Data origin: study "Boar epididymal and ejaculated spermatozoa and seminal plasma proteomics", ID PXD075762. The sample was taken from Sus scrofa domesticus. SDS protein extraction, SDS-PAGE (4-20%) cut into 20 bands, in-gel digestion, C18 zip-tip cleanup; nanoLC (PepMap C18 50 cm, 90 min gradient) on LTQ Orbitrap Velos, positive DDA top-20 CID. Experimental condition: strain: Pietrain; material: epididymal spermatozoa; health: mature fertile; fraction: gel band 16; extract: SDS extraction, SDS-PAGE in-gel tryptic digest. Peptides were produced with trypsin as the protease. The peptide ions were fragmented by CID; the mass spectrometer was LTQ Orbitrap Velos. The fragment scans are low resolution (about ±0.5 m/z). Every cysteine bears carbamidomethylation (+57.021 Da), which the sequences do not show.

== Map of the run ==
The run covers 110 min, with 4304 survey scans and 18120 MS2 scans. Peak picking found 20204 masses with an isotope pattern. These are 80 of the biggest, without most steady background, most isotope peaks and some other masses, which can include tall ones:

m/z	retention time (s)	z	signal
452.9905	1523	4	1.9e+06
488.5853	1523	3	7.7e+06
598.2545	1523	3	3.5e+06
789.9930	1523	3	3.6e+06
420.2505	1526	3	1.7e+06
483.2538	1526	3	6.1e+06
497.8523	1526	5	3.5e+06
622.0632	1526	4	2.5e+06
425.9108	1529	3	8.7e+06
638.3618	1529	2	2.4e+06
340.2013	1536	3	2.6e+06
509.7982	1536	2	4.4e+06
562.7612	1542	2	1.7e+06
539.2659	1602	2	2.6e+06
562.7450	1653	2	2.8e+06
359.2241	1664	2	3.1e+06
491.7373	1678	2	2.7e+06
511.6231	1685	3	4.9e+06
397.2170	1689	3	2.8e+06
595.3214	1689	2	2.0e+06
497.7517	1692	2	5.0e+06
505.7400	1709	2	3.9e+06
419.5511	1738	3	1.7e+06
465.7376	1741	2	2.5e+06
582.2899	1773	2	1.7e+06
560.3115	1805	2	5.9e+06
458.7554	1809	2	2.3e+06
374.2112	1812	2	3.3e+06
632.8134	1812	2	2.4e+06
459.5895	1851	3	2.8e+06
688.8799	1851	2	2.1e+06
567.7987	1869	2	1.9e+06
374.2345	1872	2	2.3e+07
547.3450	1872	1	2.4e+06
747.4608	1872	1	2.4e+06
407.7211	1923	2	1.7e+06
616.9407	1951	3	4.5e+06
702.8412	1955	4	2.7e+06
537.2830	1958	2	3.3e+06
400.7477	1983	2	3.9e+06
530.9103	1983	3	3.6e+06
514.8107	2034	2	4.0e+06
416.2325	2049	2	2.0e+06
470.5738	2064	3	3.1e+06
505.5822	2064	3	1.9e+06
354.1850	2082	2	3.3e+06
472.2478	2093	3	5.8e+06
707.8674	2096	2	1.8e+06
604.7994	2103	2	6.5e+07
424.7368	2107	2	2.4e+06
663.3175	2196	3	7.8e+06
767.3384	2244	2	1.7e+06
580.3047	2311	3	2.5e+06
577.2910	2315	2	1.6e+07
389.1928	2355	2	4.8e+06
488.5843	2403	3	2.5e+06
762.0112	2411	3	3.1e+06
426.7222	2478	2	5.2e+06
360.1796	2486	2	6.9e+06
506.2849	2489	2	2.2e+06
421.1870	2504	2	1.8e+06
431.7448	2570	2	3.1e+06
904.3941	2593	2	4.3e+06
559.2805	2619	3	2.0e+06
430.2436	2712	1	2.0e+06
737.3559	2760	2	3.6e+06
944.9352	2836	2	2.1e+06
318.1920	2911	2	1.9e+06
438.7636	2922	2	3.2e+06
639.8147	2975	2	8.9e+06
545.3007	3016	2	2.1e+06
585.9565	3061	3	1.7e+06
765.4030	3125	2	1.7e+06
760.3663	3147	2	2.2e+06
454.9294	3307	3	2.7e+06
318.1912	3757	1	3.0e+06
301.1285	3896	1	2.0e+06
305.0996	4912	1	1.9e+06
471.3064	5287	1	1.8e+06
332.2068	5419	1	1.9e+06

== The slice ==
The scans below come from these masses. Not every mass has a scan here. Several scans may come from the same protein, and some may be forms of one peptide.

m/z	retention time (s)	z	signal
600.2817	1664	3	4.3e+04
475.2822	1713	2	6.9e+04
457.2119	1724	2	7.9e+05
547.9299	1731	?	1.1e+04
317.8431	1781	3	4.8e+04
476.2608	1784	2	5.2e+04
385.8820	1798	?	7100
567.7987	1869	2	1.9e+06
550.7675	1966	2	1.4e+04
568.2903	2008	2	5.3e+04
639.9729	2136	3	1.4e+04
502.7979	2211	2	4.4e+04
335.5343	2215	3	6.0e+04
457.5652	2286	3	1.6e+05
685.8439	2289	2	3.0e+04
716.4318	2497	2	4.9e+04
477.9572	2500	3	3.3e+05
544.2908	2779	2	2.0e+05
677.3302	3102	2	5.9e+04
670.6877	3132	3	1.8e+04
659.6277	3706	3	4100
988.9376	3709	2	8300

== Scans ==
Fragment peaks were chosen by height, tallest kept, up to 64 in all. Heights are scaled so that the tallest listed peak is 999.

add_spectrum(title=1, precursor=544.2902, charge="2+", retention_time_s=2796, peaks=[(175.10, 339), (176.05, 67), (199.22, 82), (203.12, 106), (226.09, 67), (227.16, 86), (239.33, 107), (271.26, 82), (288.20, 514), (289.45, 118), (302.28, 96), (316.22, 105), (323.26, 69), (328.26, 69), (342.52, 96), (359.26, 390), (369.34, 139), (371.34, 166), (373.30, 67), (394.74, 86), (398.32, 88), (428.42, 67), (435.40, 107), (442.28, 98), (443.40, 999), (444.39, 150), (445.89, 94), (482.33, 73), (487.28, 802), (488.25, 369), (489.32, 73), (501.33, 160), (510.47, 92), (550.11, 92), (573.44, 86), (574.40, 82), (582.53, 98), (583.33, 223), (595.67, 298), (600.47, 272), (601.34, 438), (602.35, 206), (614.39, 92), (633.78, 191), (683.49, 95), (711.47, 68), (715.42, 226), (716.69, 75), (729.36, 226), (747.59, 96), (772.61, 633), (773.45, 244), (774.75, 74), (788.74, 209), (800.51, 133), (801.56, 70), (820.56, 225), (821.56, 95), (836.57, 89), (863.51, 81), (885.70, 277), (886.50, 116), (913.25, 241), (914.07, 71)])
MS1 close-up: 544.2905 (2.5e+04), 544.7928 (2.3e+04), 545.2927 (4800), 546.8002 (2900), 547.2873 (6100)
Interpreted peaks: 359.26 (y3); 487.28 (y4); 600.47 (y5); 715.42 (y6); 772.61 (y7); 443.40 (y8++); 203.12 (b2); 316.22 (b3); 373.30 (b4); 601.34 (b6); 729.36 (b7); 800.51 (b8); 711.47 (b7-H2O); 175.10 (y1 or a2); 288.20 (y2 or a3); 583.33 (b6-H2O or y5-NH3); 602.35 (b6 M+1); 773.45 (y7 M+1); 801.56 (b8 M+1)
Ranked matches:
  SDLGDIQAIR | 99%
From: Polycystin family receptor for egg jelly (A0A8D0Z542)

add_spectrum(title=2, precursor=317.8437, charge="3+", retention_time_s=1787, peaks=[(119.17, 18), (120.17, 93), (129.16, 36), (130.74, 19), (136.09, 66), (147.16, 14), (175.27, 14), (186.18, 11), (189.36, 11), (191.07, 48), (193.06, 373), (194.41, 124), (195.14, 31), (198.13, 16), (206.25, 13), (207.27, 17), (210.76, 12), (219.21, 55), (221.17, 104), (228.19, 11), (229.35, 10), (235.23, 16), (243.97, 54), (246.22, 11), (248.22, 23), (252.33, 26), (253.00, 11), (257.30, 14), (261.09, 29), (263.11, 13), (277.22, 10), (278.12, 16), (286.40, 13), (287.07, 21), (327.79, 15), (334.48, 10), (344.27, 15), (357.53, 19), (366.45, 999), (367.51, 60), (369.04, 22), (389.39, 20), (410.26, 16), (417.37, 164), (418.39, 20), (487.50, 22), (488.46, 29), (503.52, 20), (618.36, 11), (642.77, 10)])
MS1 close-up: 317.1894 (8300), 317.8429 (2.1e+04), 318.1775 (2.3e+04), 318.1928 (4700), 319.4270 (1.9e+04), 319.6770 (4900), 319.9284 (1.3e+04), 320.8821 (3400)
Interpreted peaks: 194.41 (y3++); 252.33 (y4++); 366.45 (y6++); 221.17 (b2); 193.06 (a2); 136.09 (imm(Y))
Ranked matches:
  GYIDDLKK | 90%
From: Sodium/potassium-transporting ATPase subunit beta (ATP1B3, A0A0B8RT78)

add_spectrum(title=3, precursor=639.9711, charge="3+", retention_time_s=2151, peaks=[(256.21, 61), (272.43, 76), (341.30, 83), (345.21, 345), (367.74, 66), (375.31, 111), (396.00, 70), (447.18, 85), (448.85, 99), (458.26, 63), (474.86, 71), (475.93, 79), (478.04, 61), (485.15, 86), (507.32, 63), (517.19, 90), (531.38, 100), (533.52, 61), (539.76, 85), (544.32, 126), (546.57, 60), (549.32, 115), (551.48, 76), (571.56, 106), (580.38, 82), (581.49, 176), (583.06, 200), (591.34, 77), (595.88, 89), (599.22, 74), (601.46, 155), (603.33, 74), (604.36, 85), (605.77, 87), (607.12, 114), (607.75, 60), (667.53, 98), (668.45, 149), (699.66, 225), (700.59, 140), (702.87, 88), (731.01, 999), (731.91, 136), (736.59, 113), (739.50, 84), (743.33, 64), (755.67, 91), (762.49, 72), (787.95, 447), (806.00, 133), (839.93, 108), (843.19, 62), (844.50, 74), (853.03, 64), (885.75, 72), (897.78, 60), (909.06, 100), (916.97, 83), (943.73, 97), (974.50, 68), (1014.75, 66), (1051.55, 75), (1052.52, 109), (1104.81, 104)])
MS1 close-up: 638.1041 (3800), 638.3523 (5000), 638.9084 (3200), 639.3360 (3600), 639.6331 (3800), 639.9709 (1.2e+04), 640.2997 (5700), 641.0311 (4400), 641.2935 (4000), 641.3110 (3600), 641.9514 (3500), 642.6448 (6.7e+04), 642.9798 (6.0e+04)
Interpreted peaks: 581.49 (y10++); 731.01 (y13++); 909.06 (y16++); 345.21 (b3); 458.26 (b4); 668.45 (b12++); 739.50 (b7-H2O); 517.19 (y8++ or b10++)
Ranked matches:
  TGWIGELGAM[Oxidation]RM[Oxidation]PSSHR | 85%
From: Amine oxidase (IL4I1, A0A8D0TQD1)

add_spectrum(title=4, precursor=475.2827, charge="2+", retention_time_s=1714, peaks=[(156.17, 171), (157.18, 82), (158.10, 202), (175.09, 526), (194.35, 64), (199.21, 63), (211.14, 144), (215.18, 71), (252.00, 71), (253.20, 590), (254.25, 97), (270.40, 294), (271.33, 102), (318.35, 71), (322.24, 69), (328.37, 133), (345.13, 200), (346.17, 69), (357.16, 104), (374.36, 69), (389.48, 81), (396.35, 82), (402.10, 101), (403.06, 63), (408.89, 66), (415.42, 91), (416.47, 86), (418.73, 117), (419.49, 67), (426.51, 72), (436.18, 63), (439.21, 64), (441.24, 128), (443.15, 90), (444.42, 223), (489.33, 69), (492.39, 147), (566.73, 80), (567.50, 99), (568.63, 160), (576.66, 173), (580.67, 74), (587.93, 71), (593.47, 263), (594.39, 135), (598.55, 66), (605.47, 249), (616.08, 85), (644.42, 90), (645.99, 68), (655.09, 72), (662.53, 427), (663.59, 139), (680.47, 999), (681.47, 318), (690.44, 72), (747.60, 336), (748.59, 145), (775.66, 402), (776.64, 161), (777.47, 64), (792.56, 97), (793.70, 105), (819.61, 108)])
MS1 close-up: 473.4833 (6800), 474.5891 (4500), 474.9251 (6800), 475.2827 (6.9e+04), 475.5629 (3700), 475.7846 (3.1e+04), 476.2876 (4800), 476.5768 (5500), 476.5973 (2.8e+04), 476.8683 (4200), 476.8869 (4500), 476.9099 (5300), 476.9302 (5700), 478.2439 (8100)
Interpreted peaks: 175.09 (y1); 345.13 (y3); 492.39 (y4); 593.47 (y5); 680.47 (y6); 270.40 (b2); 357.16 (b3); 605.47 (b5); 662.53 (b6); 775.66 (b7); 328.37 (y3-NH3); 819.61 (y7-NH3); 253.20 (b2-NH3); 644.42 (b6-H2O); 594.39 (y5 M+1); 663.59 (b6 M+1); 681.47 (y6 M+1); 776.64 (b7 M+1)
Ranked matches:
  LRSTFGLR | 99%
From: Polycystin family receptor for egg jelly (A0A8D0Z542)

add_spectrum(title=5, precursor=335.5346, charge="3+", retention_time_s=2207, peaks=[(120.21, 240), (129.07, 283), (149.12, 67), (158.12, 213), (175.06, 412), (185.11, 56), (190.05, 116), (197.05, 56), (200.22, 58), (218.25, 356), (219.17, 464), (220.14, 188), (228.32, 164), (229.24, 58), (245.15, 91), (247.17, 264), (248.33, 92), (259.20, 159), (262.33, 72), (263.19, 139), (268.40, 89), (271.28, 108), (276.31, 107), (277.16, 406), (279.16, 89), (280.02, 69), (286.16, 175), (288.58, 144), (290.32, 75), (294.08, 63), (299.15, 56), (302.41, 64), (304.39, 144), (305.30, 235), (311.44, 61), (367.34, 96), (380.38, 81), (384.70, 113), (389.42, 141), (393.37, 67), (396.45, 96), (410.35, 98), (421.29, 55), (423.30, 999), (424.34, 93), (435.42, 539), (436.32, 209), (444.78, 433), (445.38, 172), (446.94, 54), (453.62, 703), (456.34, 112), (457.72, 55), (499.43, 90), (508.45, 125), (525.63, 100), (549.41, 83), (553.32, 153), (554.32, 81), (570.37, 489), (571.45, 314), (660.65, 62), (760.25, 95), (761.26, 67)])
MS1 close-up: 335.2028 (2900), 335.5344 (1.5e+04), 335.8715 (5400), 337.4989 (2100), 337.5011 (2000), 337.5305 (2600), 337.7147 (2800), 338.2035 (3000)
Interpreted peaks: 175.06 (y1); 435.42 (y3); 218.25 (y3++); 549.41 (y4); 389.42 (y6++); 453.62 (y7++); 228.32 (b2); 456.34 (b4); 570.37 (b5); 158.12 (y1-NH3); 305.30 (y2-NH3); 200.22 (a2); 120.21 (imm(F)); 436.32 (y3 M+1)
Ranked matches:
  VKVENLFR | 98%
From: Polycystin family receptor for egg jelly (A0A8D0Z542)

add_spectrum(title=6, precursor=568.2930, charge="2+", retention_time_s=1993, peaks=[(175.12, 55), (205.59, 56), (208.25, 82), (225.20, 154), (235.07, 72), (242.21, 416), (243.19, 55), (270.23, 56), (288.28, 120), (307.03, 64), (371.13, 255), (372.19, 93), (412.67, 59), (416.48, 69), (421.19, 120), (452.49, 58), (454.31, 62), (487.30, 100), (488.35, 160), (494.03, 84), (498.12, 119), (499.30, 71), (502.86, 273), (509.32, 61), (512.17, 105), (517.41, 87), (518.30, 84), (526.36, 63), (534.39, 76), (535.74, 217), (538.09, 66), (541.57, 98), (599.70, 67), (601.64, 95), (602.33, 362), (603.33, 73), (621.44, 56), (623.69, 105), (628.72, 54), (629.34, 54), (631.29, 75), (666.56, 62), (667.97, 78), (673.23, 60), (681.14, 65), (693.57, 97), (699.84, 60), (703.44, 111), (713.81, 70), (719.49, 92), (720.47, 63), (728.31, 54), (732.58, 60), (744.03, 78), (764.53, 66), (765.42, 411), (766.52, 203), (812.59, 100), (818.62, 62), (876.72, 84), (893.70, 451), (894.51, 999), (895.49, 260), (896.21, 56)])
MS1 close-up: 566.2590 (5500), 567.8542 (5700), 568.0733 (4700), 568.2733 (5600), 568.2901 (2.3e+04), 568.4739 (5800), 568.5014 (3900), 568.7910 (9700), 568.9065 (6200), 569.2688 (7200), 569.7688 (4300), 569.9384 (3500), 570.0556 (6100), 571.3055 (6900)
Interpreted peaks: 175.12 (y1); 288.28 (y2); 488.35 (y4); 602.33 (y5); 765.42 (y6); 894.51 (y7); 242.21 (b2); 371.13 (b3); 534.39 (b4); 719.49 (b6); 270.23 (y2-H2O); 225.20 (b2-NH3); 631.29 (b5-NH3); 372.19 (b3 M+1); 603.33 (y5 M+1); 766.52 (y6 M+1); 895.49 (y7 M+1)
Ranked matches:
  LQEYNAQ[Deamidated]LR | 45%
  LQEYN[Deamidated]AQLR | 40%
The fragments leave the site open.
From: Polycystin family receptor for egg jelly (A0A8D0Z542)

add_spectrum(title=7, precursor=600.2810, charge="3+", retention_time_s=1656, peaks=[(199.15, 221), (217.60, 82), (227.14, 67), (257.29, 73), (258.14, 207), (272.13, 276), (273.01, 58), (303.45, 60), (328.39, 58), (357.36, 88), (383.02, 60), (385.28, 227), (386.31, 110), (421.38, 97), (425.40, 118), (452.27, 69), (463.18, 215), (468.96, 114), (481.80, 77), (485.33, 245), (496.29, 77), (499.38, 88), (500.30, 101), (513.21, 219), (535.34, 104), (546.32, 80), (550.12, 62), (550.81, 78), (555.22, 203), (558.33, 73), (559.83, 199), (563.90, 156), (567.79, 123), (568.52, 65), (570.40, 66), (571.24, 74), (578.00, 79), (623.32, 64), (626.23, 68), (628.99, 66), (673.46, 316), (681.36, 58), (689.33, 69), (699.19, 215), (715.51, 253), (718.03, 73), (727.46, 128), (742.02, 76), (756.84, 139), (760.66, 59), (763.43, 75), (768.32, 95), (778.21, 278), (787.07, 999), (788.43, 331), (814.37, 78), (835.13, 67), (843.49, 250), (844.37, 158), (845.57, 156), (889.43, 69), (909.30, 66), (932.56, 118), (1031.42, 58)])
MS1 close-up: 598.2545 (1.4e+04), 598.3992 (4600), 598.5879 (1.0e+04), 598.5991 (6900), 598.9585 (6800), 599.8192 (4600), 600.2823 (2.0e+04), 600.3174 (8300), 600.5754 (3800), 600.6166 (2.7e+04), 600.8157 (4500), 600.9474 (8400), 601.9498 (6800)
Interpreted peaks: 272.13 (y2); 385.28 (y3); 513.21 (y4); 257.29 (y4++); 673.46 (y5); 788.43 (y6); 932.56 (y8); 787.07 (y13++); 843.49 (y14++); 227.14 (b2); 328.39 (b3); 563.90 (b10++); 496.29 (y4-NH3); 727.46 (y12-H2O++); 689.33 (b6-H2O); 425.40 (b7-H2O++); 468.96 (b8-H2O++); 199.15 (a2)
Ranked matches:
  LLTQHNCSGDCQLPR | 99%
From: Lipid droplet assembly factor 1 (A0A8D0TT14)

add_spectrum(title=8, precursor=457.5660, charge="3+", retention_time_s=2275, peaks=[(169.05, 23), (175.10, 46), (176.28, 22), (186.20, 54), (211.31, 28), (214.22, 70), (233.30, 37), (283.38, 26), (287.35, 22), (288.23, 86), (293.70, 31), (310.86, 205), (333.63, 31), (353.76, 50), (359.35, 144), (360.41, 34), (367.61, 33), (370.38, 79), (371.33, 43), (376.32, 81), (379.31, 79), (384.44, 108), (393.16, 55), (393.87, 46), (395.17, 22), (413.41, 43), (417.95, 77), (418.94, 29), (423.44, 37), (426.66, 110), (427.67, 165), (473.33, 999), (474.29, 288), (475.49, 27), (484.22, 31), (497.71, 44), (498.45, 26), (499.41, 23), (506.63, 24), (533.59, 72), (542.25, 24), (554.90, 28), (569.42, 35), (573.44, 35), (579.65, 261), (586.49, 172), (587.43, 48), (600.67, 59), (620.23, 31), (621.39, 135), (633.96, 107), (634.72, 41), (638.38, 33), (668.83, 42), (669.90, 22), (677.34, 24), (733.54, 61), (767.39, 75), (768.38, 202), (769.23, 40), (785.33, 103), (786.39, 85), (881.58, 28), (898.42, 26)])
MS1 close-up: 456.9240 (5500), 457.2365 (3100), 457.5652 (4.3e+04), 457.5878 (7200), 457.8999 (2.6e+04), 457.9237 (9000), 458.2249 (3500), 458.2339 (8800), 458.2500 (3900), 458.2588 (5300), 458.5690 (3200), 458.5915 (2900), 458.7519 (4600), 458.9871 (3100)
Interpreted peaks: 175.10 (y1); 288.23 (y2); 359.35 (y3); 473.33 (y4); 586.49 (y5); 733.54 (y6); 638.38 (b5); 785.33 (b6); 898.42 (b7); 376.32 (b3-H2O); 310.86 (b5-H2O++); 767.39 (b6-H2O); 768.38 (b6-NH3); 384.44 (b6-H2O++); 360.41 (y3 M+1); 474.29 (y4 M+1); 587.43 (y5 M+1); 769.23 (b6-NH3 M+1)
Ranked matches:
  QQHEDFINAIR | 99%
From: Zinc finger C2HC-type containing 1B (ZC2HC1B, A0A8D1DCC3)

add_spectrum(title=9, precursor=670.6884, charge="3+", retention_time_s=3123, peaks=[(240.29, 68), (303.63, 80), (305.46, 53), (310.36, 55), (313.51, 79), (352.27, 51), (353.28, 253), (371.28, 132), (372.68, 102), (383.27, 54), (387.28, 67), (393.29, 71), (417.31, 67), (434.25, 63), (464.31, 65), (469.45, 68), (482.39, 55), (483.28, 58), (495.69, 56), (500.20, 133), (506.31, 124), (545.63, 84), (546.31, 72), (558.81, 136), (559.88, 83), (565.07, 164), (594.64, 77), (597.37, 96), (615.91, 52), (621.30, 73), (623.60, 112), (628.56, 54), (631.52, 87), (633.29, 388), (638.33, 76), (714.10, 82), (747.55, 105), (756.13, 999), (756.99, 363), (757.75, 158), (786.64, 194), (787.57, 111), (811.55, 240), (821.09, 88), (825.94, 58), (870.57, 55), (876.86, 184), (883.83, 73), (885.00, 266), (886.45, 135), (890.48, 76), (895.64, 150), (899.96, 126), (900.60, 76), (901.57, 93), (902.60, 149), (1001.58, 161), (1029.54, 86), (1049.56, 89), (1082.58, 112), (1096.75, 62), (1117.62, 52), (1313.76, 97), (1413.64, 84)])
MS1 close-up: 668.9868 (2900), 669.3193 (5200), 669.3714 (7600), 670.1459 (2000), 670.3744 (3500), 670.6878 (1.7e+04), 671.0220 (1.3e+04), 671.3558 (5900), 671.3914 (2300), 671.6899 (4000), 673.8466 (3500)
Interpreted peaks: 786.64 (y6); 901.57 (y7); 1029.54 (y8); 558.81 (y9++); 1413.64 (y12); 756.13 (y13++); 885.00 (y15++); 633.29 (y16+++); 371.28 (b3); 500.20 (b4); 597.37 (b5); 506.31 (y8-H2O++); 811.55 (y14-H2O++); 353.28 (b3-H2O); 483.28 (b4-NH3); 787.57 (y6 M+1)
Ranked matches:
  [Acetyl]-AKEEPPSISKDLQELQR | 98%
From: Lipid droplet assembly factor 1 (A0A8D0TT14)

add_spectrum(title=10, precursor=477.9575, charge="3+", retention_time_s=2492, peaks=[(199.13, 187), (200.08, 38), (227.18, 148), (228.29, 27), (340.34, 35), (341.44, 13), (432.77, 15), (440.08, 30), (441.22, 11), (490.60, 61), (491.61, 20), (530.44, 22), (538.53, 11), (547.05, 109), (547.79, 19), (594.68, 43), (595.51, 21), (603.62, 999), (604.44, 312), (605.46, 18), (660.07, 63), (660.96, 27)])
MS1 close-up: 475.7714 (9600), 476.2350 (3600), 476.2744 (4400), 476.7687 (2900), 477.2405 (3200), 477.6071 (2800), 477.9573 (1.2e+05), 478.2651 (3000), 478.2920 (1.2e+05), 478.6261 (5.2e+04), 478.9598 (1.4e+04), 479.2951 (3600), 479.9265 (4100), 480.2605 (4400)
Interpreted peaks: 530.44 (y5); 440.08 (y8++); 490.60 (y9++); 547.05 (y10++); 603.62 (y11++); 660.07 (y12++); 340.34 (b3); 199.13 (a2); 227.18 (b2 or y2-NH3)
Ranked matches:
  IILLTGYQTGKPK | 99%
From: Polycystin family receptor for egg jelly (A0A8D0Z542)

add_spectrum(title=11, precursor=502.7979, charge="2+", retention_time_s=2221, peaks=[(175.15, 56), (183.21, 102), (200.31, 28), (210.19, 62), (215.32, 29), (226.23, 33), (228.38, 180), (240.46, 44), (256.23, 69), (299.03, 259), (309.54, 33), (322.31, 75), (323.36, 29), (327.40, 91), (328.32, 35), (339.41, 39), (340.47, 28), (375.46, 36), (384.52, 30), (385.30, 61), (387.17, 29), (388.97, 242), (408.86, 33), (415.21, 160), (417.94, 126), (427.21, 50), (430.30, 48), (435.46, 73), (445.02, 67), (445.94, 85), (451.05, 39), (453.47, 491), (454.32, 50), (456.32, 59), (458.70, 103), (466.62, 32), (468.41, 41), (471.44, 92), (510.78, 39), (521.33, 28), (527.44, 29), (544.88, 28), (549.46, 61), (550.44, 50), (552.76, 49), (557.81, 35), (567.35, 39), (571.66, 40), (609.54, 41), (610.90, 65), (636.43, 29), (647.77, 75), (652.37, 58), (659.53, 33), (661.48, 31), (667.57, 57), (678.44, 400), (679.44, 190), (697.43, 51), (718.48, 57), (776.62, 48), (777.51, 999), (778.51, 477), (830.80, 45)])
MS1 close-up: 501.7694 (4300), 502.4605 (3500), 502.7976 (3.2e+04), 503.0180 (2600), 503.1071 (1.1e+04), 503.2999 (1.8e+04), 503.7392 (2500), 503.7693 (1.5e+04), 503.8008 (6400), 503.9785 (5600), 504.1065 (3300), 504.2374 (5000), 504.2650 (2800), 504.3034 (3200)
The same neutral mass as scan 5, in a different charge state and at about the same time. The peaks in common include scan 5's b2, b4, y1, y3, y4 and y7++.
Interpreted peaks: 175.15 (y1); 322.31 (y2); 435.46 (y3); 549.46 (y4); 678.44 (y5); 777.51 (y6); 453.47 (y7++); 228.38 (b2); 327.40 (b3); 456.32 (b4); 661.48 (y5-NH3); 210.19 (b2-H2O); 200.31 (a2); 679.44 (y5 M+1); 778.51 (y6 M+1)
Ranked matches:
  VKVENLFR | 99%
From: Polycystin family receptor for egg jelly (A0A8D0Z542)

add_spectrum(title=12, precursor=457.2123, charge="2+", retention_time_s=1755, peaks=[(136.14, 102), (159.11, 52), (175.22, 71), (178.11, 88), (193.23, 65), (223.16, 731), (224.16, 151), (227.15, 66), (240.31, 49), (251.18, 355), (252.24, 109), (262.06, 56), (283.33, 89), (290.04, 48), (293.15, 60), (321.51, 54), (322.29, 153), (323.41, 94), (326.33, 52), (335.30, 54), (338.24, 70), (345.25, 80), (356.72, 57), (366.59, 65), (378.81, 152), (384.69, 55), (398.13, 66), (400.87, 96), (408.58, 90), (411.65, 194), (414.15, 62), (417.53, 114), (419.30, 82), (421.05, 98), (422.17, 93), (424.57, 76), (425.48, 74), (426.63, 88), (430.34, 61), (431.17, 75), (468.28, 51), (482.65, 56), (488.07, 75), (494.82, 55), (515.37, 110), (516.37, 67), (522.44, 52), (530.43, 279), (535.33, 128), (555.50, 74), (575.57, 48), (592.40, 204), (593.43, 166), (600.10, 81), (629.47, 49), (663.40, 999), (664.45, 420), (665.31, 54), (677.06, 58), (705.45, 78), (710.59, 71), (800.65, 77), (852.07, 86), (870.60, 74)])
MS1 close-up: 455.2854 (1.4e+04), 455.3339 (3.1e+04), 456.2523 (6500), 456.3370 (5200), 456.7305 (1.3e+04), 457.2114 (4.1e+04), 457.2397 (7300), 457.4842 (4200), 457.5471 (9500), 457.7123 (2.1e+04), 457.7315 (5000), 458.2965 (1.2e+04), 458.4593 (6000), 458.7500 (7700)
Interpreted peaks: 175.22 (y1); 535.33 (y4); 592.40 (y5); 663.40 (y6); 251.18 (b2); 322.29 (b3); 430.34 (y3-H2O); 223.16 (a2); 136.14 (imm(Y)); 159.11 (imm(W)); 664.45 (y6 M+1)
Ranked matches:
  SYAGSWSR | 99%
From: Polycystin family receptor for egg jelly (A0A8D0Z542)

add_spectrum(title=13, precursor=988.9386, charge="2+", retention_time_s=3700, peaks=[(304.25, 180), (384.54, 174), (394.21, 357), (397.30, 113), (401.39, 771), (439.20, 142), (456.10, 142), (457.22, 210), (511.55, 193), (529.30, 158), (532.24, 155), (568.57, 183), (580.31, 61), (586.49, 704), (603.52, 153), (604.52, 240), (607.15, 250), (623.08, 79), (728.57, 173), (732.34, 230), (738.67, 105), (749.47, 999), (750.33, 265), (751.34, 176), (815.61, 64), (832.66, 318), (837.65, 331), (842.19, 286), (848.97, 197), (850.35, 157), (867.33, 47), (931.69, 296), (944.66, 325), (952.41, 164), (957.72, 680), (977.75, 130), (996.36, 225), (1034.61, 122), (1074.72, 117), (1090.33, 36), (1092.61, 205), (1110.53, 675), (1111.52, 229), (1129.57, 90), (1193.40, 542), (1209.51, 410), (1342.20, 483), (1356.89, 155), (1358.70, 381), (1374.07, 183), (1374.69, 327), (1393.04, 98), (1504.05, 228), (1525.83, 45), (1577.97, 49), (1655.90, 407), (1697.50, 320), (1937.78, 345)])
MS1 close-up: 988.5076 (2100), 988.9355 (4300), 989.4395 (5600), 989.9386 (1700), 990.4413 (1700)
Interpreted peaks: 304.25 (y2); 401.39 (y3); 529.30 (y4); 586.49 (y5); 749.47 (y6); 1110.53 (y9); 1209.51 (y10); 1356.89 (y11); 1504.05 (y12); 867.33 (b7); 1129.57 (b9); 732.34 (y6-NH3); 1092.61 (y9-H2O); 456.10 (b4-H2O); 457.22 (b4-NH3); 603.52 (b5-H2O); 604.52 (b5-NH3); 850.35 (b7-NH3); 1374.69 (b11-NH3); 1655.90 (b14-H2O); 750.33 (y6 M+1)
Ranked matches:
  QESEFFVDM[Oxidation]VYGQPER | 99%
From: Polycystin family receptor for egg jelly (A0A8D0Z542)

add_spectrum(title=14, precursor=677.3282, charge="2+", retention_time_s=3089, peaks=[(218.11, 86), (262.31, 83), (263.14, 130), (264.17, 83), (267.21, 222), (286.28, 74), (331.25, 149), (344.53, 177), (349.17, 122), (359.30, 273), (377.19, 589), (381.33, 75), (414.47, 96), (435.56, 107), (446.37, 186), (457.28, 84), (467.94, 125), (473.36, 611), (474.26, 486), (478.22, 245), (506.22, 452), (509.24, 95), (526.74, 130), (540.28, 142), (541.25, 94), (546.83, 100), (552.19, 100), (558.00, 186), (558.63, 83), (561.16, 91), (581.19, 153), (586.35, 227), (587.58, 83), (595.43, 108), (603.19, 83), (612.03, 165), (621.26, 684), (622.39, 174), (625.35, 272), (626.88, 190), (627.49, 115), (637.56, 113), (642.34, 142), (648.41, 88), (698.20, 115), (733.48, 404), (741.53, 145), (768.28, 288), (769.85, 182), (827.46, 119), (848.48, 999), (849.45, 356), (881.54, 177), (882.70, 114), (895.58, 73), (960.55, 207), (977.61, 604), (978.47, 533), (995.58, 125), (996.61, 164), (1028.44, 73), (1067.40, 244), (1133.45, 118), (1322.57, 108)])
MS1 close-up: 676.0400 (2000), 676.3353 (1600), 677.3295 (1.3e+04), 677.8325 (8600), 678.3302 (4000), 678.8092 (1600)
Compared with scan 8, this peptide measures about 17.03 Da lighter. Recurring here: scan 8's y3, y4, y5 and y6. Shifted by that mass: that scan's b5 to 621.26, b6 to 768.28, b7 to 881.54.
Interpreted peaks: 359.30 (y3); 473.36 (y4); 586.35 (y5); 733.48 (y6); 848.48 (y7); 977.61 (y8); 558.00 (y9++); 377.19 (b3); 506.22 (b4); 621.26 (b5); 768.28 (b6); 881.54 (b7); 995.58 (b8); 960.55 (y8-NH3); 603.19 (b5-H2O); 349.17 (a3); 478.22 (a4); 622.39 (b5 M+1); 849.45 (y7 M+1); 882.70 (b7 M+1)
Ranked matches:
  [Gln->pyro-Glu]-QQHEDFINAIR | 99%
From: Zinc finger C2HC-type containing 1B (ZC2HC1B, A0A8D1DCC3)

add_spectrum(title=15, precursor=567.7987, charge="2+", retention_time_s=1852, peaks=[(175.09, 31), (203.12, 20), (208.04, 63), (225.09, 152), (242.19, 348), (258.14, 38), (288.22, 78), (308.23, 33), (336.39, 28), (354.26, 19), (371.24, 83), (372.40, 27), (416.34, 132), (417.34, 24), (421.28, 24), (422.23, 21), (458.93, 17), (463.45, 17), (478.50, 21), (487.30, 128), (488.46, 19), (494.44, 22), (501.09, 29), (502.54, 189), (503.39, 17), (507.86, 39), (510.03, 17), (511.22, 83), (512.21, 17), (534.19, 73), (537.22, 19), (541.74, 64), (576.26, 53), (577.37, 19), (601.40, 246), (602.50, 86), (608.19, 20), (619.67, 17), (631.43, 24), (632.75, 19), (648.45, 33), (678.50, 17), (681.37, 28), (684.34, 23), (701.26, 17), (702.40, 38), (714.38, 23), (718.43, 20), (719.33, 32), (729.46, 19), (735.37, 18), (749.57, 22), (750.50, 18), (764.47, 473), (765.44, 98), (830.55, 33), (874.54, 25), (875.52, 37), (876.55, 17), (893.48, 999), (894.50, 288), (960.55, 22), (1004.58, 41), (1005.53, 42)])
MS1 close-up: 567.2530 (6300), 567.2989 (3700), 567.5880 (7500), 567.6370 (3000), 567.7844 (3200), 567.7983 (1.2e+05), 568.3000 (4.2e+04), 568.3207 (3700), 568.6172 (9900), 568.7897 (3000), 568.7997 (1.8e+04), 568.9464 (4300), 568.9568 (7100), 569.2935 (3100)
Interpreted peaks: 175.09 (y1); 288.22 (y2); 416.34 (y3); 487.30 (y4); 601.40 (y5); 764.47 (y6); 893.48 (y7); 511.22 (y8++); 242.19 (b2); 371.24 (b3); 534.19 (b4); 648.45 (b5); 719.33 (b6); 960.55 (b8); 875.52 (y7-H2O); 1004.58 (y8-NH3); 502.54 (y8-H2O++); 225.09 (b2-NH3); 631.43 (b5-NH3); 702.40 (b6-NH3); 830.55 (b7-NH3); 372.40 (b3 M+1); 417.34 (y3 M+1); 488.46 (y4 M+1); 602.50 (y5 M+1); 765.44 (y6 M+1); 894.50 (y7 M+1)
Ranked matches:
  LQEYNAQLR | 99%
From: Polycystin family receptor for egg jelly (A0A8D0Z542)

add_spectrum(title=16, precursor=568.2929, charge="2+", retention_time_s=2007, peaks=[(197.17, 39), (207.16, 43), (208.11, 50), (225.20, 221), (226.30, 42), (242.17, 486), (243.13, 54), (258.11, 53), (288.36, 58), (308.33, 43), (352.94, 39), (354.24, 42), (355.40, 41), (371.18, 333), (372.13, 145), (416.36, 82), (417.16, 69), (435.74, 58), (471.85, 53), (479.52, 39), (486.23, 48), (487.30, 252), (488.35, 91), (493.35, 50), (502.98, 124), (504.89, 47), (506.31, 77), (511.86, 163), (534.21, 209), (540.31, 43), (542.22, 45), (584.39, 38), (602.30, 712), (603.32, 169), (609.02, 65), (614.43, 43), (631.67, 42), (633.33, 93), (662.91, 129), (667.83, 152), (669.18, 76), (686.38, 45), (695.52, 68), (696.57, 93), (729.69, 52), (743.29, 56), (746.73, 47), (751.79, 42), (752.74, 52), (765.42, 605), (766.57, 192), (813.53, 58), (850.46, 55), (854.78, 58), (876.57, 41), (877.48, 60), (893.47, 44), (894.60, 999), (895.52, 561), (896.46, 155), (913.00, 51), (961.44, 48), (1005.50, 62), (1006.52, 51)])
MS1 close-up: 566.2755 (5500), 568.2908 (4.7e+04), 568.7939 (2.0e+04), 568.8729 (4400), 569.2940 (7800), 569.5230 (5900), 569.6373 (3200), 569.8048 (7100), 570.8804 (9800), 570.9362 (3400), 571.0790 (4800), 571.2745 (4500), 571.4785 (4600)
Against scan 15, the neutral mass is about 0.99 Da heavier. Shared peaks include that scan's b2, b3, b4, y2, y3 and y4.
Interpreted peaks: 288.36 (y2); 416.36 (y3); 487.30 (y4); 602.30 (y5); 765.42 (y6); 894.60 (y7); 511.86 (y8++); 242.17 (b2); 371.18 (b3); 534.21 (b4); 961.44 (b8); 877.48 (y7-NH3); 1005.50 (y8-NH3); 502.98 (y8-H2O++); 225.20 (b2-NH3); 354.24 (b3-NH3); 506.31 (a4); 488.35 (y4 M+1); 603.32 (y5 M+1); 766.57 (y6 M+1); 895.52 (y7 M+1); 1006.52 (y8-NH3 M+1)
Ranked matches:
  LQEYN[Deamidated]AQLR | 75%
  LQEYNAQ[Deamidated]LR | 20%
The fragments leave the site open.
From: Polycystin family receptor for egg jelly (A0A8D0Z542)

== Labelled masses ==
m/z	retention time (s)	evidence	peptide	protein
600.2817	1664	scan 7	LLTQHNCSGDCQLPR	Lipid droplet assembly factor 1 (A0A8D0TT14)
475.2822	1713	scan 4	LRSTFGLR	Polycystin family receptor for egg jelly (A0A8D0Z542)
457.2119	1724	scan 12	SYAGSWSR	Polycystin family receptor for egg jelly (A0A8D0Z542)
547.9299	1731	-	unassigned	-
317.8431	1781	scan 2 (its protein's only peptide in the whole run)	GYIDDLKK	ATP1B3 (rests on one peptide)
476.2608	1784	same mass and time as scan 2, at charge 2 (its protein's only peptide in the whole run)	GYIDDLKK	ATP1B3 (rests on one peptide)
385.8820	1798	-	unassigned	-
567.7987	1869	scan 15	LQEYNAQLR	Polycystin family receptor for egg jelly (A0A8D0Z542)
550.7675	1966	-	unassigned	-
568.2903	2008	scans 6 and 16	LQEYN[Deamidated]AQLR (site uncertain)	Polycystin family receptor for egg jelly (A0A8D0Z542)
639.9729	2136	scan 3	TGWIGELGAM[Oxidation]RM[Oxidation]PSSHR	IL4I1
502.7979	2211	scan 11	VKVENLFR	Polycystin family receptor for egg jelly (A0A8D0Z542)
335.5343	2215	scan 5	VKVENLFR	Polycystin family receptor for egg jelly (A0A8D0Z542)
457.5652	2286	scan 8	QQHEDFINAIR	ZC2HC1B
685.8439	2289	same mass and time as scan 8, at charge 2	QQHEDFINAIR	ZC2HC1B
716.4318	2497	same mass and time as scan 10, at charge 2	IILLTGYQTGKPK	Polycystin family receptor for egg jelly (A0A8D0Z542)
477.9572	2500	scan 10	IILLTGYQTGKPK	Polycystin family receptor for egg jelly (A0A8D0Z542)
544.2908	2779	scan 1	SDLGDIQAIR	Polycystin family receptor for egg jelly (A0A8D0Z542)
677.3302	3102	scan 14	[Gln->pyro-Glu]-QQHEDFINAIR	ZC2HC1B
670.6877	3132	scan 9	[Acetyl]-AKEEPPSISKDLQELQR	Lipid droplet assembly factor 1 (A0A8D0TT14)
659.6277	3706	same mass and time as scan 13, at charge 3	QESEFFVDM[Oxidation]VYGQPER	Polycystin family receptor for egg jelly (A0A8D0Z542)
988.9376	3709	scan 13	QESEFFVDM[Oxidation]VYGQPER	Polycystin family receptor for egg jelly (A0A8D0Z542)

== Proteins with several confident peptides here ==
- Scans 1, 4, 5, 6, 10, 11, 12, 13, 15 and 16: 7 peptides of Polycystin family receptor for egg jelly (A0A8D0Z542). These scans cover residues 1289-1298, 1315-1322, 1633-1645, 1676-1684, 1839-1846, 2203-2210 and 2218-2233 of its 2256 residues.
- Scans 7 and 9: 2 peptides of Lipid droplet assembly factor 1 (A0A8D0TT14). These scans cover residues 2-18 and 136-150 of its 161 residues.